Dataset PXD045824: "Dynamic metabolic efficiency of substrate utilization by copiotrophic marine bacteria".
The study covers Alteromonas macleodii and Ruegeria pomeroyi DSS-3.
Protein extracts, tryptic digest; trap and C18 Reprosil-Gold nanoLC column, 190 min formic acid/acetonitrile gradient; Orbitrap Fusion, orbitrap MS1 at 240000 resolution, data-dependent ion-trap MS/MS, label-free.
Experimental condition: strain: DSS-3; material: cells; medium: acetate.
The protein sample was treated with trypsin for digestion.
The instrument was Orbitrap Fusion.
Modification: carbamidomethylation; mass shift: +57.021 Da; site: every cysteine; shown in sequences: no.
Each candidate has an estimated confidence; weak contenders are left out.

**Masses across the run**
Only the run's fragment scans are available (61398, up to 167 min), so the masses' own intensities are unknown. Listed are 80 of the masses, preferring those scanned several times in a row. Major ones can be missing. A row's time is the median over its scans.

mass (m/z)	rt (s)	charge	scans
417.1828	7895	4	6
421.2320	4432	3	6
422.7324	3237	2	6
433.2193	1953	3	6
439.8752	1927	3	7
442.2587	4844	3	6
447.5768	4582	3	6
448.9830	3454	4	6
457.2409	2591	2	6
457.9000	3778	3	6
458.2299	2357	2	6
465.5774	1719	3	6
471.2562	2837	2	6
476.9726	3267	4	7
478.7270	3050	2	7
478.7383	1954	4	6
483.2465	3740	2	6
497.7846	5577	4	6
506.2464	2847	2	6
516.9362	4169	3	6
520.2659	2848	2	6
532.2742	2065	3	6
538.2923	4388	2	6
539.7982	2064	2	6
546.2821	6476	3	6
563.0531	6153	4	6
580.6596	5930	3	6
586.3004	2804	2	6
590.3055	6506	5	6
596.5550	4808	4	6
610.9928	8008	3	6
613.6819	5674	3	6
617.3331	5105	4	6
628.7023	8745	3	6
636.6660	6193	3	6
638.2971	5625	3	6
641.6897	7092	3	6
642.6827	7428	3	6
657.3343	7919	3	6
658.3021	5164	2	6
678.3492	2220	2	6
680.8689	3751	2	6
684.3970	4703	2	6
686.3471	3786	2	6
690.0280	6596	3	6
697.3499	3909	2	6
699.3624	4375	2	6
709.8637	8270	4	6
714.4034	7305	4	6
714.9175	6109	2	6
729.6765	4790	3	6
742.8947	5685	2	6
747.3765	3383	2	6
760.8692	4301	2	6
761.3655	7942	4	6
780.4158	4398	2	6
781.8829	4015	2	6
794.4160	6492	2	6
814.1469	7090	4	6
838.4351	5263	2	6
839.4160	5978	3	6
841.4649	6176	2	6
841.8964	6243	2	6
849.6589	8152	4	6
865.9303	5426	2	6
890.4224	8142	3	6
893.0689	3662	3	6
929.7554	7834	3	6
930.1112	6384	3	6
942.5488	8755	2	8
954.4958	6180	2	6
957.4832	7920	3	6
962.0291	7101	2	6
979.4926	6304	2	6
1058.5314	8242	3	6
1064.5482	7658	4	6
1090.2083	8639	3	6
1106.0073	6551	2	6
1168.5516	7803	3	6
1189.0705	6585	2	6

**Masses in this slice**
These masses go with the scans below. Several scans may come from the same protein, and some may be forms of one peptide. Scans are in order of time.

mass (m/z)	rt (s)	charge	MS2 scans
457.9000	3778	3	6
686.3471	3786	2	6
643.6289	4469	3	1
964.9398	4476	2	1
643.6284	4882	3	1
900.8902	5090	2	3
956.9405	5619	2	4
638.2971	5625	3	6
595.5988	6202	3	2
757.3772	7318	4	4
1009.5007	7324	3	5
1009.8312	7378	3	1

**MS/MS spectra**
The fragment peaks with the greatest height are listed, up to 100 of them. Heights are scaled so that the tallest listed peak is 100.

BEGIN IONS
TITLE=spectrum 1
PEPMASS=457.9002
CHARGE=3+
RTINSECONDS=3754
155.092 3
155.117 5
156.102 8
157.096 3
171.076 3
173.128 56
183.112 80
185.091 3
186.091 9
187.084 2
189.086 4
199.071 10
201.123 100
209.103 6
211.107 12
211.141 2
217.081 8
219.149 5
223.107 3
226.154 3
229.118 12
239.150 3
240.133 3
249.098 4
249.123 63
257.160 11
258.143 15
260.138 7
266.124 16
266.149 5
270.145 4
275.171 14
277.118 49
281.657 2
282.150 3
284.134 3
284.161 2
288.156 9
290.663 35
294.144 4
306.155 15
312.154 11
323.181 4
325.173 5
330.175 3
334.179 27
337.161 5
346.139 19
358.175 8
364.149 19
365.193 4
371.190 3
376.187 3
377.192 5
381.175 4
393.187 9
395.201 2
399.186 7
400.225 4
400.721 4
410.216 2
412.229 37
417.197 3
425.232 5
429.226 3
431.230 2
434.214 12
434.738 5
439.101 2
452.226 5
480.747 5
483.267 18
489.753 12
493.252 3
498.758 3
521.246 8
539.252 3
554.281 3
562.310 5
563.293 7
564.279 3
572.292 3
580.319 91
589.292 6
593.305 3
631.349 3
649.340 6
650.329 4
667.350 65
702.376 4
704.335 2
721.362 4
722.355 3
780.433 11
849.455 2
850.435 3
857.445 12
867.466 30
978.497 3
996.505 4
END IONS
Suggested sequence: EVFESLSPAHQK [99%]
Labelled peaks:
  157.096 int SP-28
  185.091 int SP
  189.086 int ES-28
  199.071 int ES-18
  201.123 a2
  209.103 int AH
  211.107 b2-18
  217.081 int ES
  229.118 b2
  249.123 int FE-28
  257.160 y2-18
  258.143 y2-17
  266.124 int HQ
  270.145 int SLS-18
  275.171 y2
  277.118 int FE
  282.150 y5-17^2
  288.156 int SLS
  290.663 y5^2
  306.155 int PAH
  325.173 y6-18^2
  334.179 y6^2
  337.161 int AHQ
  346.139 int FES-18
  358.175 b3-18
  364.149 int FES
  376.187 b3
  393.187 int SPAH
  395.201 y3-17
  412.229 y3
  417.197 int ESLS
  425.232 y8-18^2
  434.214 int PAHQ
  452.226 precursor-17^3
  483.267 y4
  489.753 y9-18^2
  498.758 y9^2
  563.293 y5-17
  572.292 y10^2
  580.319 y5
  649.340 y6-18
  650.329 y6-17
  667.350 y6
  780.433 y7
  849.455 y8-18
  850.435 y8-17
  867.466 y8
  978.497 y9-18
  996.505 y9

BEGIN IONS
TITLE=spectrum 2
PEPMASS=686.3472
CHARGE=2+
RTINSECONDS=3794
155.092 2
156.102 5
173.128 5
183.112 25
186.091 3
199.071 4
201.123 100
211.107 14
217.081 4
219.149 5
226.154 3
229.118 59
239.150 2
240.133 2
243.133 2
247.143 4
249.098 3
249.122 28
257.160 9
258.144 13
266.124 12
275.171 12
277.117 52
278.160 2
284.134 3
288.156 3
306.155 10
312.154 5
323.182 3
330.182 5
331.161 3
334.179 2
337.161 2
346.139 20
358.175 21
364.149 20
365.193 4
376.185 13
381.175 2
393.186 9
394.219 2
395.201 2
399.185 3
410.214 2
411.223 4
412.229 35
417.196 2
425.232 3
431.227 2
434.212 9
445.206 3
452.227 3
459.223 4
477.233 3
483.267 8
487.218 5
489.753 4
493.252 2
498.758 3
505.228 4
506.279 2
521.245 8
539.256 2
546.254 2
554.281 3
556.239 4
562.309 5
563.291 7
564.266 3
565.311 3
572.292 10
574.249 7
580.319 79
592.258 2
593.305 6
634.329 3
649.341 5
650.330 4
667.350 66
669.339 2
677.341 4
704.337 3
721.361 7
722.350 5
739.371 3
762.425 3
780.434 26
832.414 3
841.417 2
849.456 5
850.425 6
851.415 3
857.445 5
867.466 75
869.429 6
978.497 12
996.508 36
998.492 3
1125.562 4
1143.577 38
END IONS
Same neutral mass as scan 1, in a different charge state. Recurring here: that scan's y5, y6, y6^2, y7, y8, y9, y9^2 and y10^2.
Suggested sequence: EVFESLSPAHQK [99%]
Labelled peaks:
  199.071 int ES-18
  201.123 a2
  211.107 b2-18
  217.081 int ES
  219.149 int VF-28
  229.118 b2
  247.143 int VF
  249.122 int FE-28
  257.160 y2-18
  258.144 y2-17
  266.124 int HQ
  275.171 y2
  277.117 int FE
  288.156 int SLS
  306.155 int PAH
  334.179 y6^2
  337.161 int AHQ
  346.139 int FES-18
  358.175 b3-18
  364.149 int FES
  376.185 b3
  393.186 int SPAH
  394.219 y3-18
  395.201 y3-17
  412.229 y3
  417.196 int ESLS
  425.232 y8-18^2
  434.212 int PAHQ
  477.233 a4
  483.267 y4
  487.218 b4-18
  489.753 y9-18^2
  498.758 y9^2
  505.228 b4
  563.291 y5-17
  564.266 a5
  572.292 y10^2
  574.249 b5-18
  580.319 y5
  592.258 b5
  649.341 y6-18
  650.330 y6-17
  667.350 y6
  677.341 precursor-18^2
  762.425 y7-18
  780.434 y7
  849.456 y8-18
  867.466 y8
  978.497 y9-18
  996.508 y9
  1125.562 y10-18
  1143.577 y10

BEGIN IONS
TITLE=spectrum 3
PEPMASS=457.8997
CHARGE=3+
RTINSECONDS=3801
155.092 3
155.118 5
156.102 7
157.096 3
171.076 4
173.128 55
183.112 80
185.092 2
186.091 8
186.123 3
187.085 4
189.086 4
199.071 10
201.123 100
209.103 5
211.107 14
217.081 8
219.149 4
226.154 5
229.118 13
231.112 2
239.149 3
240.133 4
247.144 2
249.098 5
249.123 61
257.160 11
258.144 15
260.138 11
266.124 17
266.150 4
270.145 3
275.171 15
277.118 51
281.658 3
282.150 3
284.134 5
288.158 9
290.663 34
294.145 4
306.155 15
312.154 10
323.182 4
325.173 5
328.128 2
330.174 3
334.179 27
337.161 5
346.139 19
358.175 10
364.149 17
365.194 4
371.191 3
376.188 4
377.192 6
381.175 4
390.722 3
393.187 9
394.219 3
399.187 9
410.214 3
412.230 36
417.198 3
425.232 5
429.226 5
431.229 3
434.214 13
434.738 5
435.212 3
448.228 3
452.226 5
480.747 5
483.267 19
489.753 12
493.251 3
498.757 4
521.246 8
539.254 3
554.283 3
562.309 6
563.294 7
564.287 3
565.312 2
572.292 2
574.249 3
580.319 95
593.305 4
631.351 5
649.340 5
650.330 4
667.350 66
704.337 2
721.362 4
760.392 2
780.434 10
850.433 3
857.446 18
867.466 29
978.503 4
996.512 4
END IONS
The same precursor as scan 1. The peaks in common include that scan's y5^2, y6, y6^2, y7, y8, y9, y9^2 and y10^2.
Suggested sequence: EVFESLSPAHQK [99%]
Labelled peaks:
  157.096 int SP-28
  185.092 int SP
  189.086 int ES-28
  199.071 int ES-18
  201.123 a2
  209.103 int AH
  211.107 b2-18
  217.081 int ES
  219.149 int VF-28
  229.118 b2
  247.144 int VF
  249.123 int FE-28
  257.160 y2-18
  258.144 y2-17
  266.124 int HQ
  275.171 y2
  277.118 int FE
  282.150 y5-17^2
  290.663 y5^2
  306.155 int PAH
  325.173 y6-18^2
  334.179 y6^2
  337.161 int AHQ
  346.139 int FES-18
  358.175 b3-18
  364.149 int FES
  376.188 b3
  390.722 y7^2
  393.187 int SPAH
  394.219 y3-18
  412.230 y3
  417.198 int ESLS
  425.232 y8-18^2
  434.214 int PAHQ
  452.226 precursor-17^3
  483.267 y4
  489.753 y9-18^2
  498.757 y9^2
  563.294 y5-17
  572.292 y10^2
  574.249 b5-18
  580.319 y5
  649.340 y6-18
  650.330 y6-17
  667.350 y6
  780.434 y7
  850.433 y8-17
  867.466 y8
  978.503 y9-18
  996.512 y9

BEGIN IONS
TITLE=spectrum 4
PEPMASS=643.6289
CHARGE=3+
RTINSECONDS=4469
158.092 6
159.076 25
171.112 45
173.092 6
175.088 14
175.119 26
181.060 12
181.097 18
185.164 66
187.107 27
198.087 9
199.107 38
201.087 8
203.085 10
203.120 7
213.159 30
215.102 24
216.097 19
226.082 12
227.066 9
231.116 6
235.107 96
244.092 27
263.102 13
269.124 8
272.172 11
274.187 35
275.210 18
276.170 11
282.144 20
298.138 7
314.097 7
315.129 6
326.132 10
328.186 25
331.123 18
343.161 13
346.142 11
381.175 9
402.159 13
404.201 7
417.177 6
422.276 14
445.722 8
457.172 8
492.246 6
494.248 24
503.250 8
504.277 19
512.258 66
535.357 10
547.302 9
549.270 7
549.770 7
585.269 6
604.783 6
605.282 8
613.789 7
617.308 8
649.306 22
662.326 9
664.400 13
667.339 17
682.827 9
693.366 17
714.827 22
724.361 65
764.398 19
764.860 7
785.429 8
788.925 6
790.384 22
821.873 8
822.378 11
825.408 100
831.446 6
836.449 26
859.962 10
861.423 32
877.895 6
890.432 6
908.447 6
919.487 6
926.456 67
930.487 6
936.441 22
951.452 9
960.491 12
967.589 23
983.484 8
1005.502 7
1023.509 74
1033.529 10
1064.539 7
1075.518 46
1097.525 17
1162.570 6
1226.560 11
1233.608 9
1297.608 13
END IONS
Suggested sequence: ASQDVMAENM[+15.9949]GDELFKK [90%]
Labelled peaks:
  159.076 b2
  269.124 b3-18
  275.210 y2
  402.159 b4
  422.276 y3
  492.246 y8^2
  535.357 y4
  549.270 y9^2
  549.770 y9^2 M+1
  604.783 y10-18^2
  605.282 y10-18^2 M+1
  613.789 y10^2
  617.308 y11-64^2
  649.306 y11^2
  664.400 y5
  682.827 y12-64^2
  714.827 y12^2
  821.873 y14^2
  822.378 y14^2 M+1
  836.449 y7
  919.487 y8-64
  983.484 y8
  1033.529 y9-64
  1097.525 y9
  1162.570 y10-64
  1226.560 y10
  1233.608 y11-64
  1297.608 y11

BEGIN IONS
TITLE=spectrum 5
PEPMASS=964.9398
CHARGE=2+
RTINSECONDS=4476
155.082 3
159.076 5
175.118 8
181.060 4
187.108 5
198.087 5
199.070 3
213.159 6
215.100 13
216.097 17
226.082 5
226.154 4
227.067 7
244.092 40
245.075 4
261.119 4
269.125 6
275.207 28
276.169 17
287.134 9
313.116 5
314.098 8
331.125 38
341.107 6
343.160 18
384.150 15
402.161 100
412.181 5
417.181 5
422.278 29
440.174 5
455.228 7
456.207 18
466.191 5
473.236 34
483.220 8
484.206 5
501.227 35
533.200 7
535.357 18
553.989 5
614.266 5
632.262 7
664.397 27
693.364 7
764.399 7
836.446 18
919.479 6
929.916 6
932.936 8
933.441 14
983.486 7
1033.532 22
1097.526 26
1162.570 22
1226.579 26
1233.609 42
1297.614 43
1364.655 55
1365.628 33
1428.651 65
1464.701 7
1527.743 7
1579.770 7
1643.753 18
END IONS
The same neutral mass as scan 4, at another charge and at about the same time. The peaks in common include scan 4's y3, y4, y5, y7, y8, y9, y10 and y11.
Suggested sequence: ASQDVMAENM[+15.9949]GDELFKK [99%]
Labelled peaks:
  159.076 b2
  187.108 int DV-28
  198.087 int SQ-18
  215.100 int DV
  216.097 int SQ
  227.067 int DE-18
  244.092 int QD
  245.075 int DE
  269.125 b3-18
  275.207 y2
  276.169 int FK
  287.134 b3
  313.116 int SQD-18
  331.125 int SQD
  343.160 int QDV
  384.150 b4-18
  402.161 b4
  417.181 int DVMA
  422.278 y3
  473.236 a5
  483.220 b5-18
  484.206 b5-17
  501.227 b5
  535.357 y4
  614.266 b6-18
  632.262 b6
  664.397 y5
  836.446 y7
  919.479 y8-64
  932.936 precursor-64^2
  933.441 precursor-64^2 M+1
  983.486 y8
  1033.532 y9-64
  1097.526 y9
  1162.570 y10-64
  1226.579 y10
  1233.609 y11-64
  1297.614 y11
  1364.655 y12-64
  1428.651 y12
  1527.743 y13

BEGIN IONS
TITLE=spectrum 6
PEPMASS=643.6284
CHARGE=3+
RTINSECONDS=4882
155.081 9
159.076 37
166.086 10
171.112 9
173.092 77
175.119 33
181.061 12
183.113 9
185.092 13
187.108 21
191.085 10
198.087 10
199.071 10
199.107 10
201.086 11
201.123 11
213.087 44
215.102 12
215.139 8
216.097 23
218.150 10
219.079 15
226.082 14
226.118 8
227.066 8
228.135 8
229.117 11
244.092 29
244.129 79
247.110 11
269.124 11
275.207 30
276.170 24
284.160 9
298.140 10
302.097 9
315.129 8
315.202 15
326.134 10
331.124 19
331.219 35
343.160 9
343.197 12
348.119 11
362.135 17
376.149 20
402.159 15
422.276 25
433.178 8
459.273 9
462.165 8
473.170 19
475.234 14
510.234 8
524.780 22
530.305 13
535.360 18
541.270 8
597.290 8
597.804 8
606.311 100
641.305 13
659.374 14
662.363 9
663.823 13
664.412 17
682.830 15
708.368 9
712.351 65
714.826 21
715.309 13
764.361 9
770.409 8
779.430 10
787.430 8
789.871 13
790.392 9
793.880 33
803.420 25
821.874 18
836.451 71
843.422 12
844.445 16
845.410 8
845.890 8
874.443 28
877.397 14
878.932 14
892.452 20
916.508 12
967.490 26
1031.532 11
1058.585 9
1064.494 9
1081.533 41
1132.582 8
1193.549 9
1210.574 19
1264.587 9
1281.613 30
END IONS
The same precursor as scan 4, but 7 min later. A modification may sit on another residue here, which would move the fragments between the two sites. Recurring here: that scan's b2, b4, y2, y3, y4, y7, y12^2 and y14^2.
Suggested sequence: ASQDVM[+15.9949]AENMGDELFKK [99%]
Labelled peaks:
  159.076 b2
  269.124 b3-18
  275.207 y2
  302.097 int GDE
  315.129 int AEN
  331.124 int SQD
  343.160 int QDV
  348.119 int M[+15.9949]AE
  362.135 int DVM[+15.9949]
  402.159 b4
  422.276 y3
  462.165 int M[+15.9949]AEN
  535.360 y4
  541.270 y9^2
  641.305 y11^2
  682.830 y12-64^2
  714.826 y12^2
  764.361 y13^2
  779.430 y6
  789.871 y14-64^2
  821.874 y14^2
  836.451 y7
  877.397 y15-17^2
  967.490 y8
  1081.533 y9
  1193.549 y10-17
  1210.574 y10
  1264.587 y11-17
  1281.613 y11

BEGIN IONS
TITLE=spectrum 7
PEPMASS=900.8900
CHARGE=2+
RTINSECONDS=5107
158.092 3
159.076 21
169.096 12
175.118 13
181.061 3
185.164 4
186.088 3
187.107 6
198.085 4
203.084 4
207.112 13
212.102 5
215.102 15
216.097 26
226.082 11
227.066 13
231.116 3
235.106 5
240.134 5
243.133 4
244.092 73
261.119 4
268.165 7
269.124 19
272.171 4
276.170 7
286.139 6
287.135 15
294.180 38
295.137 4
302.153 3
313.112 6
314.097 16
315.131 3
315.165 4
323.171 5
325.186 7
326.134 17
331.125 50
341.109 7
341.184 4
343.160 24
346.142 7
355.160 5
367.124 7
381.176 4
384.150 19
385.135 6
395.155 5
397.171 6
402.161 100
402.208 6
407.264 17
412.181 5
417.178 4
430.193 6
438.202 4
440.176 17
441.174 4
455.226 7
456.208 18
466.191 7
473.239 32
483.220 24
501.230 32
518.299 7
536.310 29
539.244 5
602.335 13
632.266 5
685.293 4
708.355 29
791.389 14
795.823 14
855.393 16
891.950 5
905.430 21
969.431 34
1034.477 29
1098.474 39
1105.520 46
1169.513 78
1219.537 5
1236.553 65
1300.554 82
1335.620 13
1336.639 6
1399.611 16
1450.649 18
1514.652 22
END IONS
Relative to scan 6, this peptide measures about 128.10 Da lighter. Recurring here: scan 6's b2 and b4. Shifted by that mass: that scan's y3 to 294.180 (y2 here), y4 to 407.264 (y3 here), y7 to 708.355 (y6 here).
Suggested sequence: ASQDVMAENM[+15.9949]GDELFK [99%]
Labelled peaks:
  159.076 b2
  187.107 int DV-28
  198.085 int SQ-18
  203.084 int MA
  215.102 int DV
  216.097 int SQ
  231.116 int VM
  243.133 int EL
  244.092 int QD
  269.124 b3-18
  276.170 y2-18
  287.135 b3
  294.180 y2
  302.153 int VMA
  313.112 int SQD-18
  315.131 int AEN
  331.125 int SQD
  343.160 int QDV
  346.142 int DVM
  384.150 b4-18
  385.135 b4-17
  402.161 b4
  407.264 y3
  417.178 int DVMA
  430.193 int SQDV
  483.220 b5-18
  501.230 b5
  518.299 y4-18
  536.310 y4
  632.266 b6
  685.293 b7-18
  708.355 y6
  791.389 y7-64
  855.393 y7
  905.430 y8-64
  969.431 y8
  1034.477 y9-64
  1098.474 y9
  1105.520 y10-64
  1169.513 y10
  1236.553 y11-64
  1300.554 y11
  1335.620 y12-64
  1399.611 y12
  1450.649 y13-64
  1514.652 y13

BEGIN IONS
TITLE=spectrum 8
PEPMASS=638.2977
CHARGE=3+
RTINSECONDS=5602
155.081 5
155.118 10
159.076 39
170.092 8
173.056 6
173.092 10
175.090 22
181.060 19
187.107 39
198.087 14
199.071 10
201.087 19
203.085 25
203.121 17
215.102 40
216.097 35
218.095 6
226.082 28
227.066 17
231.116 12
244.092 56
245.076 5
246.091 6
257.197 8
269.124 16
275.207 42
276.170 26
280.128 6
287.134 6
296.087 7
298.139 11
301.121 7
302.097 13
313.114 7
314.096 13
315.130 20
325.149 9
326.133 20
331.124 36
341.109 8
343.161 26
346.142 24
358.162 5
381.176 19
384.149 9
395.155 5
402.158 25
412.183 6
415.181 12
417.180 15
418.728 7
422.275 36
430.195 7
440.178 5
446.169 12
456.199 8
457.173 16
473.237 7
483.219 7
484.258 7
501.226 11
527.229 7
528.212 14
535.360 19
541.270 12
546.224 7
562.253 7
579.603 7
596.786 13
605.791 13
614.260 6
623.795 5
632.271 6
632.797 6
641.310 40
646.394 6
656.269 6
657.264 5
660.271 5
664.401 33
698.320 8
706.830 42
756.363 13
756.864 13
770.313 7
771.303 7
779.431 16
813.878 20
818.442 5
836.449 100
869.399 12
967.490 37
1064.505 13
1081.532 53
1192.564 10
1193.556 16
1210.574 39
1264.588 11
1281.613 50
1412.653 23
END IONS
Compared with scan 6, this peptide measures about 15.99 Da lighter. The peaks in common include that scan's y6, y7, y8, y9, y9^2, y10, y11 and y11^2. Shifted by that mass, divided by the ion's charge: scan 6's y12^2 to 706.830, y13^2 to 756.363, y14^2 to 813.878.
Suggested sequence: ASQDVMAENMGDELFKK [99%]
Labelled peaks:
  159.076 b2
  173.056 int GD
  173.092 int AE-28
  175.090 int MA-28
  187.107 int DV-28
  198.087 int SQ-18
  201.087 int AE
  203.085 int MA
  203.121 int VM-28
  215.102 int DV
  216.097 int SQ
  218.095 int NM-28
  227.066 int DE-18
  231.116 int VM
  244.092 int QD
  245.076 int DE
  246.091 int NM
  257.197 y2-18
  269.124 b3-18
  275.207 y2
  276.170 int FK
  287.134 b3
  302.097 int GDE
  313.114 int SQD-18
  315.130 int AEN
  331.124 int SQD
  343.161 int QDV
  346.142 int DVM
  358.162 int DEL
  384.149 b4-18
  402.158 b4
  415.181 int GDEL
  417.180 int DVMA
  418.728 y7^2
  422.275 y3
  430.195 int SQDV
  446.169 int MAEN
  473.237 a5
  483.219 b5-18
  501.226 b5
  535.360 y4
  541.270 y9^2
  596.786 y10-18^2
  605.791 y10^2
  614.260 b6-18
  632.271 b6
  632.797 y11-17^2
  641.310 y11^2
  646.394 y5-18
  664.401 y5
  698.320 y12-17^2
  706.830 y12^2
  756.363 y13^2
  756.864 y13^2 M+1
  779.431 y6
  813.878 y14^2
  818.442 y7-18
  836.449 y7
  869.399 y15-17^2
  967.490 y8
  1064.505 y9-17
  1081.532 y9
  1192.564 y10-18
  1193.556 y10-17
  1210.574 y10
  1264.588 y11-17
  1281.613 y11
  1412.653 y12

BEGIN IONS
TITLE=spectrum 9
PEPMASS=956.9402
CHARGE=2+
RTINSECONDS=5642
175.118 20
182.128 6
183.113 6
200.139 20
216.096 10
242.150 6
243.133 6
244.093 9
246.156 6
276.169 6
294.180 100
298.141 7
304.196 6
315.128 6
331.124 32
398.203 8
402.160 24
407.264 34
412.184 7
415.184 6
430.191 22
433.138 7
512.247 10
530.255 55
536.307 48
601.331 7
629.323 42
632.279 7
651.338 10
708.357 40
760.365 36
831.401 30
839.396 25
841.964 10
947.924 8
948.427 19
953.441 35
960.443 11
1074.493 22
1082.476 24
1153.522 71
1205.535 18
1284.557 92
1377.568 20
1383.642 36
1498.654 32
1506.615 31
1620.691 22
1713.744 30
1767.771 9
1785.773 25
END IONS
Against scan 7, this peptide measures about 112.10 Da heavier. The peaks in common include that scan's y2, y3, y4 and y6.
Suggested sequence: KASQDVMAENMGDELFK [99%]
Labelled peaks:
  182.128 b2-18
  183.113 b2-17
  200.139 b2
  216.096 int SQ
  243.133 int EL
  244.093 int QD
  276.169 y2-18
  294.180 y2
  315.128 int AEN
  331.124 int SQD
  398.203 b4-17
  402.160 int ASQD
  407.264 y3
  415.184 int GDEL
  430.191 int SQDV
  433.138 int MGDE
  512.247 b5-18
  530.255 b5
  536.307 y4
  601.331 a6
  629.323 b6
  651.338 y5
  708.357 y6
  760.365 b7
  831.401 b8
  839.396 y7
  947.924 precursor-18^2
  948.427 precursor-17^2
  953.441 y8
  960.443 b9
  1074.493 b10
  1082.476 y9
  1153.522 y10
  1205.535 b11
  1284.557 y11
  1377.568 b13
  1383.642 y12
  1498.654 y13
  1506.615 b14
  1713.744 y15
  1767.771 y16-17

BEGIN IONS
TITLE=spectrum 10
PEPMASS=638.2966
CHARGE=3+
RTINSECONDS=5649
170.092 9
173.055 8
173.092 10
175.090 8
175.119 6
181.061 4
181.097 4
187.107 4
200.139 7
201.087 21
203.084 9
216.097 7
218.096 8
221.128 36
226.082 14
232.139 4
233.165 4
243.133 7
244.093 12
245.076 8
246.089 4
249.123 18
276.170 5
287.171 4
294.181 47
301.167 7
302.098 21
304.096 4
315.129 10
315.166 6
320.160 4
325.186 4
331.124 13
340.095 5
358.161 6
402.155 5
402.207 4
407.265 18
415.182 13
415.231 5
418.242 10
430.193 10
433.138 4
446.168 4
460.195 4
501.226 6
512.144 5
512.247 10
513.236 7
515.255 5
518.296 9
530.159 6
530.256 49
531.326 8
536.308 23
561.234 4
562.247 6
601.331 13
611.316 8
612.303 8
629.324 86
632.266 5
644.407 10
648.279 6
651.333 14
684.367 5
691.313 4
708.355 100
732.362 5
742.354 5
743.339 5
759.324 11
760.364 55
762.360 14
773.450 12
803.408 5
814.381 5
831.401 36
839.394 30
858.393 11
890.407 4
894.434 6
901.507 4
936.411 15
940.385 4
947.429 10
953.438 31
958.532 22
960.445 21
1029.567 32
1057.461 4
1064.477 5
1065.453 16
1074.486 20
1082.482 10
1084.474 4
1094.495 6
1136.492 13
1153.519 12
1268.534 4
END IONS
The same neutral mass as scan 9, at another charge and at about the same time. Recurring here: scan 9's y3, y4, y5, y6, y7, y8, y9 and y10.
Suggested sequence: KASQDVMAENMGDELFK [99%]
Labelled peaks:
  173.055 int GD
  173.092 int AE-28
  175.090 int MA-28
  200.139 b2
  201.087 int AE
  203.084 int MA
  216.097 int SQ
  218.096 int NM-28
  243.133 int EL
  244.093 int QD
  245.076 int DE
  246.089 int NM
  276.170 y2-18
  287.171 b3
  294.181 y2
  302.098 int GDE
  304.096 int MGD
  315.129 int AEN
  315.166 b6^2
  331.124 int SQD
  358.161 int DEL
  407.265 y3
  415.182 int GDEL
  415.231 b4
  430.193 int SQDV
  433.138 int MGDE
  446.168 int MAEN
  512.247 b5-18
  518.296 y4-18
  530.256 b5
  536.308 y4
  601.331 a6
  611.316 b6-18
  612.303 b6-17
  629.324 b6
  651.333 y5
  708.355 y6
  742.354 b7-18
  743.339 b7-17
  760.364 b7
  803.408 a8
  814.381 b8-17
  831.401 b8
  839.394 y7
  936.411 y8-17
  953.438 y8
  960.445 b9
  1057.461 b10-17
  1064.477 y9-18
  1065.453 y9-17
  1074.486 b10
  1082.482 y9
  1136.492 y10-17
  1153.519 y10

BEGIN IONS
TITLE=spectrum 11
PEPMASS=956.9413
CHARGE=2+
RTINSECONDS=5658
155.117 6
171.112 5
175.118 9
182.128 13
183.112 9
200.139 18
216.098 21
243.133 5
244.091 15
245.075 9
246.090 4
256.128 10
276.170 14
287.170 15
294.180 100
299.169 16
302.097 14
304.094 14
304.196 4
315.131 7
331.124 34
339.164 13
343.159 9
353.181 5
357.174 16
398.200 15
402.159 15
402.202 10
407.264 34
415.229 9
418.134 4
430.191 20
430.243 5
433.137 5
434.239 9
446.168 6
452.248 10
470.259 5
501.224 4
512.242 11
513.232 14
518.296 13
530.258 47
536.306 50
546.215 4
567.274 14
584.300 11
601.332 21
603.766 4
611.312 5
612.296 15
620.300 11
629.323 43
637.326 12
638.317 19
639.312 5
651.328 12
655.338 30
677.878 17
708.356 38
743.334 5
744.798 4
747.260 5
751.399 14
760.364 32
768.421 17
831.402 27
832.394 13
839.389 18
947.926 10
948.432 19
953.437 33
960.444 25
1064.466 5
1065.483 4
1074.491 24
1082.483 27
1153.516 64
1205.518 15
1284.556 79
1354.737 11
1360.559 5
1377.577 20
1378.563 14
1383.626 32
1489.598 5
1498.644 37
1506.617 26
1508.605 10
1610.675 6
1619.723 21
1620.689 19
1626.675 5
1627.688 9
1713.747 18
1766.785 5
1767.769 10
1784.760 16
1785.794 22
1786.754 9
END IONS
Same neutral mass as scan 10, at another charge and at about the same time. Recurring here: scan 10's y3, y4, y5, y6, y7, y8, y9 and y10.
Suggested sequence: KASQDVMAENMGDELFK [99%]
Labelled peaks:
  182.128 b2-18
  183.112 b2-17
  200.139 b2
  216.098 int SQ
  243.133 int EL
  244.091 int QD
  245.075 int DE
  246.090 int NM
  276.170 y2-18
  287.170 b3
  294.180 y2
  302.097 int GDE
  304.094 int MGD
  315.131 int AEN
  331.124 int SQD
  343.159 int QDV
  398.200 b4-17
  402.159 int ASQD
  407.264 y3
  415.229 b4
  430.191 int SQDV
  433.137 int MGDE
  446.168 int MAEN
  512.242 b5-18
  513.232 b5-17
  518.296 y4-18
  530.258 b5
  536.306 y4
  601.332 a6
  611.312 b6-18
  612.296 b6-17
  629.323 b6
  651.328 y5
  708.356 y6
  743.334 b7-17
  744.798 b14-18^2
  760.364 b7
  831.402 b8
  839.389 y7
  947.926 precursor-18^2
  948.432 precursor-17^2
  953.437 y8
  960.444 b9
  1064.466 y9-18
  1074.491 b10
  1082.483 y9
  1153.516 y10
  1205.518 b11
  1284.556 y11
  1360.559 b13-17
  1377.577 b13
  1383.626 y12
  1489.598 b14-17
  1498.644 y13
  1506.617 b14
  1713.747 y15
  1766.785 b16
  1767.769 y16-17

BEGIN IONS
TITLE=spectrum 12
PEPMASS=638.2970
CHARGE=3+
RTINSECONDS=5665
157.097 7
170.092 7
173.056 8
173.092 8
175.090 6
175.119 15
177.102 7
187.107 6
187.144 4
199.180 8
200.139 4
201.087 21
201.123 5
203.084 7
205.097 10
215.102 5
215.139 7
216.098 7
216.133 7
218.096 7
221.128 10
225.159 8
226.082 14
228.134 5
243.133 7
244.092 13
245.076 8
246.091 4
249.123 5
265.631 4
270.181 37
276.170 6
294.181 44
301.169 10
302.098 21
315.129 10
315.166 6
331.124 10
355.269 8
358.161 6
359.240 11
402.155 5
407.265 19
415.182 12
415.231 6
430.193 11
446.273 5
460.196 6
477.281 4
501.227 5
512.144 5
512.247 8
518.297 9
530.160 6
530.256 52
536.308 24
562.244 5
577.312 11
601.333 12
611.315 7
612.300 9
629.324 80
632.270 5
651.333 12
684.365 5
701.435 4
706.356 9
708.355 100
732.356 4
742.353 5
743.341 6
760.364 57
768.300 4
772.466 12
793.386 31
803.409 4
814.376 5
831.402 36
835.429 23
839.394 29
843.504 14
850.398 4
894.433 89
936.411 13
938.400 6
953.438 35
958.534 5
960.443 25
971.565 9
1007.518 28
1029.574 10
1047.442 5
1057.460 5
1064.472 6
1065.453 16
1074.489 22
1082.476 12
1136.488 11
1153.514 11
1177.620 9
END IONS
The same neutral mass as scan 11, at another charge and at about the same time. The peaks in common include scan 11's y3, y4, y5, y6, y7, y8, y9 and y10.
Suggested sequence: KASQDVMAENMGDELFK [99%]
Labelled peaks:
  173.056 int GD
  173.092 int AE-28
  175.090 int MA-28
  187.107 int DV-28
  200.139 b2
  201.087 int AE
  203.084 int MA
  215.102 int DV
  215.139 int EL-28
  216.098 int SQ
  218.096 int NM-28
  243.133 int EL
  244.092 int QD
  245.076 int DE
  246.091 int NM
  265.631 b5^2
  276.170 y2-18
  294.181 y2
  302.098 int GDE
  315.129 int AEN
  315.166 b6^2
  331.124 int SQD
  358.161 int DEL
  407.265 y3
  415.182 int GDEL
  415.231 b4
  430.193 int SQDV
  512.247 b5-18
  518.297 y4-18
  530.256 b5
  536.308 y4
  601.333 a6
  611.315 b6-18
  612.300 b6-17
  629.324 b6
  651.333 y5
  708.355 y6
  742.353 b7-18
  743.341 b7-17
  760.364 b7
  803.409 a8
  814.376 b8-17
  831.402 b8
  839.394 y7
  936.411 y8-17
  953.438 y8
  960.443 b9
  1057.460 b10-17
  1064.472 y9-18
  1065.453 y9-17
  1074.489 b10
  1082.476 y9
  1136.488 y10-17
  1153.514 y10

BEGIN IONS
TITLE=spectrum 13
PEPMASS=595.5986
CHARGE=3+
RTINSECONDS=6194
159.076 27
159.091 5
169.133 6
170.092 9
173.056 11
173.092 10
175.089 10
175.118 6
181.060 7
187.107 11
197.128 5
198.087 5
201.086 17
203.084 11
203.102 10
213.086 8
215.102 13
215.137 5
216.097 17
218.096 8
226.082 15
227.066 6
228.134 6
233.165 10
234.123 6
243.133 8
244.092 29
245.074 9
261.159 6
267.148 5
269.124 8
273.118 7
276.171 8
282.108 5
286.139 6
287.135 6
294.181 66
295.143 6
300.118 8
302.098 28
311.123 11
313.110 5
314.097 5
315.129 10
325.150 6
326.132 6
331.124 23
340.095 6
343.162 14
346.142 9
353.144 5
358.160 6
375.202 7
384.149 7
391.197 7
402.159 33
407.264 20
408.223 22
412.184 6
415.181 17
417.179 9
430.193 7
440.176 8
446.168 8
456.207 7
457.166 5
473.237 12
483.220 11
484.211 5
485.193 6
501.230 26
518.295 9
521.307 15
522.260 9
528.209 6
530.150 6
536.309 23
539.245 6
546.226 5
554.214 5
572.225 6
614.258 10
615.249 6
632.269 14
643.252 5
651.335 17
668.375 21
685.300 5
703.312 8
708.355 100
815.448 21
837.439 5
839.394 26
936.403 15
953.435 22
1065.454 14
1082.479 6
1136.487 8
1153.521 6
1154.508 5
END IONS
Compared with scan 7, the neutral mass is about 15.99 Da lighter. The peaks in common include scan 7's b3, b4, b5, b6, y2, y3, y4 and y6. Shifted by that mass: scan 7's y7 to 839.394, y8 to 953.435, y9 to 1082.479, y10 to 1153.521.
Suggested sequence: ASQDVMAENMGDELFK [99%]
Labelled peaks:
  159.076 b2
  173.056 int GD
  173.092 int AE-28
  175.089 int MA-28
  187.107 int DV-28
  198.087 int SQ-18
  201.086 int AE
  203.084 int MA
  215.102 int DV
  215.137 int EL-28
  216.097 int SQ
  227.066 int DE-18
  233.165 int LF-28
  243.133 int EL
  244.092 int QD
  245.074 int DE
  261.159 int LF
  269.124 b3-18
  276.171 y2-18
  287.135 b3
  294.181 y2
  302.098 int GDE
  315.129 int AEN
  331.124 int SQD
  343.162 int QDV
  346.142 int DVM
  358.160 int DEL
  384.149 b4-18
  402.159 b4
  407.264 y3
  415.181 int GDEL
  417.179 int DVMA
  430.193 int SQDV
  446.168 int MAEN
  473.237 a5
  483.220 b5-18
  501.230 b5
  518.295 y4-18
  536.309 y4
  614.258 b6-18
  615.249 b6-17
  632.269 b6
  651.335 y5
  685.300 b7-18
  703.312 b7
  708.355 y6
  839.394 y7
  936.403 y8-17
  953.435 y8
  1065.454 y9-17
  1082.479 y9
  1136.487 y10-17
  1153.521 y10
Probable second peptide in the scan: SANPDSANSQFFINFK (3+, m/z 596.28): b3 273.118, y3 408.223, y4 521.307, b6 572.225, y5 668.375, y6 815.448

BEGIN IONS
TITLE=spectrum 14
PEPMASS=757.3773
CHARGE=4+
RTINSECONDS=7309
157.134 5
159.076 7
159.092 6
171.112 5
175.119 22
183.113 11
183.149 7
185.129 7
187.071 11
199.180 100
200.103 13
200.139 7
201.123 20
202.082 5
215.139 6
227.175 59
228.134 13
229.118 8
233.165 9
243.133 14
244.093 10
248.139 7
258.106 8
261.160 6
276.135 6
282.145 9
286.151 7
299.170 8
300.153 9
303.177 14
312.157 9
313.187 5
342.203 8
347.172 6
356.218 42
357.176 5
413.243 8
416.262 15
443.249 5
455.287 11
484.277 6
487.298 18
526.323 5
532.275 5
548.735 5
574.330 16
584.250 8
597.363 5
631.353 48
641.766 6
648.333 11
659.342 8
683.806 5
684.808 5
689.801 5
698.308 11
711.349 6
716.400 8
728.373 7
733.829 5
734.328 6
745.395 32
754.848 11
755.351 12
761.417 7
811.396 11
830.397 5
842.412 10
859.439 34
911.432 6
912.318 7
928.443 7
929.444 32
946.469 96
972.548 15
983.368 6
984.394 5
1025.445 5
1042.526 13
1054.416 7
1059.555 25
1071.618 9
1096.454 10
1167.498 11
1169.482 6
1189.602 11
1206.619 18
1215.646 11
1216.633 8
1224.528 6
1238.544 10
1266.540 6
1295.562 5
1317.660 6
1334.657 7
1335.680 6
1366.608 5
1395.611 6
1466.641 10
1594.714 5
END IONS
Suggested sequence: IIEVAAGECHQWNLAQFLSNNGSALQR [99%]
Labelled peaks:
  157.134 int LA-28
  159.076 int SA
  159.092 imm W
  171.112 int VA
  175.119 y1
  183.113 int LS-18
  185.129 int LA
  187.071 int GE
  199.180 a2
  200.103 int AQ
  200.139 int NL-28
  201.123 int LS
  202.082 int SN
  215.139 int IE-28
  227.175 b2
  228.134 int NL
  229.118 int EV
  233.165 int FL-28
  243.133 int IE
  248.139 int QF-28
  258.106 int AGE
  261.160 int FL
  276.135 int QF
  282.145 int EVA-18
  286.151 y2-17
  299.170 int NLA
  300.153 int EVA
  303.177 y2
  313.187 int LAQ
  342.203 int IEV
  347.172 int AQF
  356.218 b3
  413.243 int IEVA
  416.262 y3
  455.287 b4
  487.298 y4
  526.323 b5
  574.330 y5
  597.363 b6
  631.353 y6
  728.373 y7-17
  745.395 y7
  754.848 b13^2
  755.351 b13^2 M+1
  811.396 b14^2
  842.412 y8-17
  859.439 y8
  929.444 y9-17
  946.469 y9
  1042.526 y18^2
  1059.555 y10
  1189.602 y11-17
  1206.619 y11
  1317.660 y12-17

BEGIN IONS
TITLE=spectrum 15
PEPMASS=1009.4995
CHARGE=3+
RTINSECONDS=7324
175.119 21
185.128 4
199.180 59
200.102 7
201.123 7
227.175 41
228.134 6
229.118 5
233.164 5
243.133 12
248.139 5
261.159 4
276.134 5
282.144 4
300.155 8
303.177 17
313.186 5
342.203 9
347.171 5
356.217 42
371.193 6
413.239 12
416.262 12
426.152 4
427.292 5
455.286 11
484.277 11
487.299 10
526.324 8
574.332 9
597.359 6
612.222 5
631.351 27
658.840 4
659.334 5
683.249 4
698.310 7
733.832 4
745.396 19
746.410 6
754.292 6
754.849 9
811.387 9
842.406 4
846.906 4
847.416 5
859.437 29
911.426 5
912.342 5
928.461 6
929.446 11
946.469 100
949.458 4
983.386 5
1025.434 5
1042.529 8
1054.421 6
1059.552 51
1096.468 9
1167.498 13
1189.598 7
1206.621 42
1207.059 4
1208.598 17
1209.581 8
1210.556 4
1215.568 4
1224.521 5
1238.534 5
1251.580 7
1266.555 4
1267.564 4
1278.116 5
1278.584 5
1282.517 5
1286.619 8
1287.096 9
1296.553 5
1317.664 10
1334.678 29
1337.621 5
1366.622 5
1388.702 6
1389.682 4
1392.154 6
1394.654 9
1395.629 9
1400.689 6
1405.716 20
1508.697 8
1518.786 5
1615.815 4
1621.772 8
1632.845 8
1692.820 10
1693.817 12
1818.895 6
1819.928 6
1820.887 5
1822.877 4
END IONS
The same neutral mass as scan 14, at another charge and at about the same time. Shared peaks include scan 14's y5, y6, y7, y8, y9, y10, y11 and y18^2.
Suggested sequence: IIEVAAGECHQWNLAQFLSNNGSALQR [99%]
Labelled peaks:
  175.119 y1
  185.128 int LA
  199.180 a2
  200.102 int AQ
  201.123 int LS
  227.175 b2
  228.134 int NL
  229.118 int EV
  233.164 int FL-28
  243.133 int IE
  248.139 int QF-28
  261.159 int FL
  276.134 int QF
  282.144 int EVA-18
  300.155 int EVA
  303.177 y2
  313.186 int LAQ
  342.203 int IEV
  347.171 int AQF
  356.217 b3
  371.193 int EVAA
  413.239 int IEVA
  416.262 y3
  426.152 int CHQ
  427.292 a4
  455.286 b4
  487.299 y4
  526.324 b5
  574.332 y5
  597.359 b6
  631.351 y6
  658.840 y12-18^2
  659.334 y12-17^2
  745.396 y7
  754.849 b13^2
  811.387 b14^2
  842.406 y8-17
  846.906 b15^2
  859.437 y8
  928.461 y9-18
  929.446 y9-17
  946.469 y9
  1042.529 y18^2
  1059.552 y10
  1189.598 y11-17
  1206.621 y11
  1207.059 y21-17^2
  1215.568 y21^2
  1286.619 y23^2
  1317.664 y12-17
  1334.678 y12
  1388.702 y13-17
  1392.154 y25-17^2
  1394.654 b12
  1405.716 y13
  1508.697 b13
  1518.786 y14
  1615.815 y15-17
  1621.772 b14
  1632.845 y15
  1692.820 b15
  1693.817 b15 M+1
  1820.887 b16

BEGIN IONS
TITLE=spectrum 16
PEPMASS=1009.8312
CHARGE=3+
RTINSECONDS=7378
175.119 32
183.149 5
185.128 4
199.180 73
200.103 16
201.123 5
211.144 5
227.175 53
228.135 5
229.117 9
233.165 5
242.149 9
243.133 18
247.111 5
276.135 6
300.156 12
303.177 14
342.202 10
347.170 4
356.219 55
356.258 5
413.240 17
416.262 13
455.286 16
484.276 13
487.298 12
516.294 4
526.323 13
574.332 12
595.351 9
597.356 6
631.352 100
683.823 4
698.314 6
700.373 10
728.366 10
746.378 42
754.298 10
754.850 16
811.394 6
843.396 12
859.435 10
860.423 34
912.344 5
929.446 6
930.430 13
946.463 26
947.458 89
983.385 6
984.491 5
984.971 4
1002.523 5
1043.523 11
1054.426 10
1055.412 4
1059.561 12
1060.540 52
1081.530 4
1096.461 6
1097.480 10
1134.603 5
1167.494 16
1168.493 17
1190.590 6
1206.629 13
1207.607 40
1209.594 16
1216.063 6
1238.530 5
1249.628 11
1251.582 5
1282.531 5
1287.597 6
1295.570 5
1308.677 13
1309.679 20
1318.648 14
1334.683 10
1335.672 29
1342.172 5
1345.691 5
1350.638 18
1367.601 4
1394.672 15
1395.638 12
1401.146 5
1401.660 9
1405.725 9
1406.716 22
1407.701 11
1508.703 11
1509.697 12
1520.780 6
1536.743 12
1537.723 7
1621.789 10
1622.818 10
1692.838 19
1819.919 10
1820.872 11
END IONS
Relative to scan 14, this peptide measures about 0.99 Da heavier. The peaks in common include that scan's b13^2, b14^2, y1, y2, y3, y4, y5 and y6. Shifted by that mass: that scan's y7 to 746.378, y8 to 860.423, y9 to 947.458, y10 to 1060.540, y11 to 1207.607.
Suggested sequence: IIEVAAGECHQWNLAQFLSNN[+0.9840]GSALQR [99%]
Labelled peaks:
  175.119 y1
  185.128 int LA
  199.180 a2
  200.103 int AQ
  201.123 int LS
  227.175 b2
  228.135 int NL
  229.117 int EV
  242.149 int LQ
  243.133 int IE
  276.135 int QF
  300.156 int EVA
  303.177 y2
  342.202 int IEV
  347.170 int AQF
  356.219 b3
  413.240 int IEVA
  416.262 y3
  455.286 b4
  487.298 y4
  526.323 b5
  574.332 y5
  597.356 b6
  631.352 y6
  728.366 y7-18
  746.378 y7
  754.850 b13^2
  811.394 b14^2
  843.396 y8-17
  860.423 y8
  929.446 y9-18
  930.430 y9-17
  947.458 y9
  1043.523 y10-17
  1060.540 y10
  1190.590 y11-17
  1207.607 y11
  1216.063 y21^2
  1251.582 y22^2
  1318.648 y12-17
  1335.672 y12
  1401.146 y25^2
  1401.660 y25^2 M+1
  1406.716 y13
  1508.703 b13
  1509.697 b13 M+1
  1621.789 b14
  1819.919 y16
  1820.872 b16

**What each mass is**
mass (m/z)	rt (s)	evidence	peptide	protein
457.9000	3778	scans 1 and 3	EVFESLSPAHQK	Bacterial extracellular solute-binding protein, family 7 (Q5LQB9)
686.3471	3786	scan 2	EVFESLSPAHQK	Bacterial extracellular solute-binding protein, family 7 (Q5LQB9)
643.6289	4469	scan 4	ASQDVMAENM[+15.9949]GDELFKK	Bacterial extracellular solute-binding protein, family 7 (Q5LQB9)
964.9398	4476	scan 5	ASQDVMAENM[+15.9949]GDELFKK	Bacterial extracellular solute-binding protein, family 7 (Q5LQB9)
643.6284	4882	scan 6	ASQDVM[+15.9949]AENMGDELFKK	Bacterial extracellular solute-binding protein, family 7 (Q5LQB9)
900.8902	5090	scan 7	ASQDVMAENM[+15.9949]GDELFK	Bacterial extracellular solute-binding protein, family 7 (Q5LQB9)
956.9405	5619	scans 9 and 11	KASQDVMAENMGDELFK	Bacterial extracellular solute-binding protein, family 7 (Q5LQB9)
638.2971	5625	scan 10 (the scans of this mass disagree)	KASQDVMAENMGDELFK	Bacterial extracellular solute-binding protein, family 7 (Q5LQB9)
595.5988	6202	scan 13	ASQDVMAENMGDELFK	Bacterial extracellular solute-binding protein, family 7 (Q5LQB9)
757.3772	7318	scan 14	IIEVAAGECHQWNLAQFLSNNGSALQR	Bacterial extracellular solute-binding protein, family 7 (Q5LQB9)
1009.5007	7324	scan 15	IIEVAAGECHQWNLAQFLSNNGSALQR	Bacterial extracellular solute-binding protein, family 7 (Q5LQB9)
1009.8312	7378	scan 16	IIEVAAGECHQWNLAQFLSNN[+0.9840]GSALQR	Bacterial extracellular solute-binding protein, family 7 (Q5LQB9)

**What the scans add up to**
- Scans 1, 2, 3, 4, 5, 6, 7, 8, 9, 10, 11, 12, 13, 14, 15 and 16: 5 peptides of Bacterial extracellular solute-binding protein, family 7 (SPO2573, Q5LQB9). These scans cover residues 253-291 and 312-329 of its 361 residues.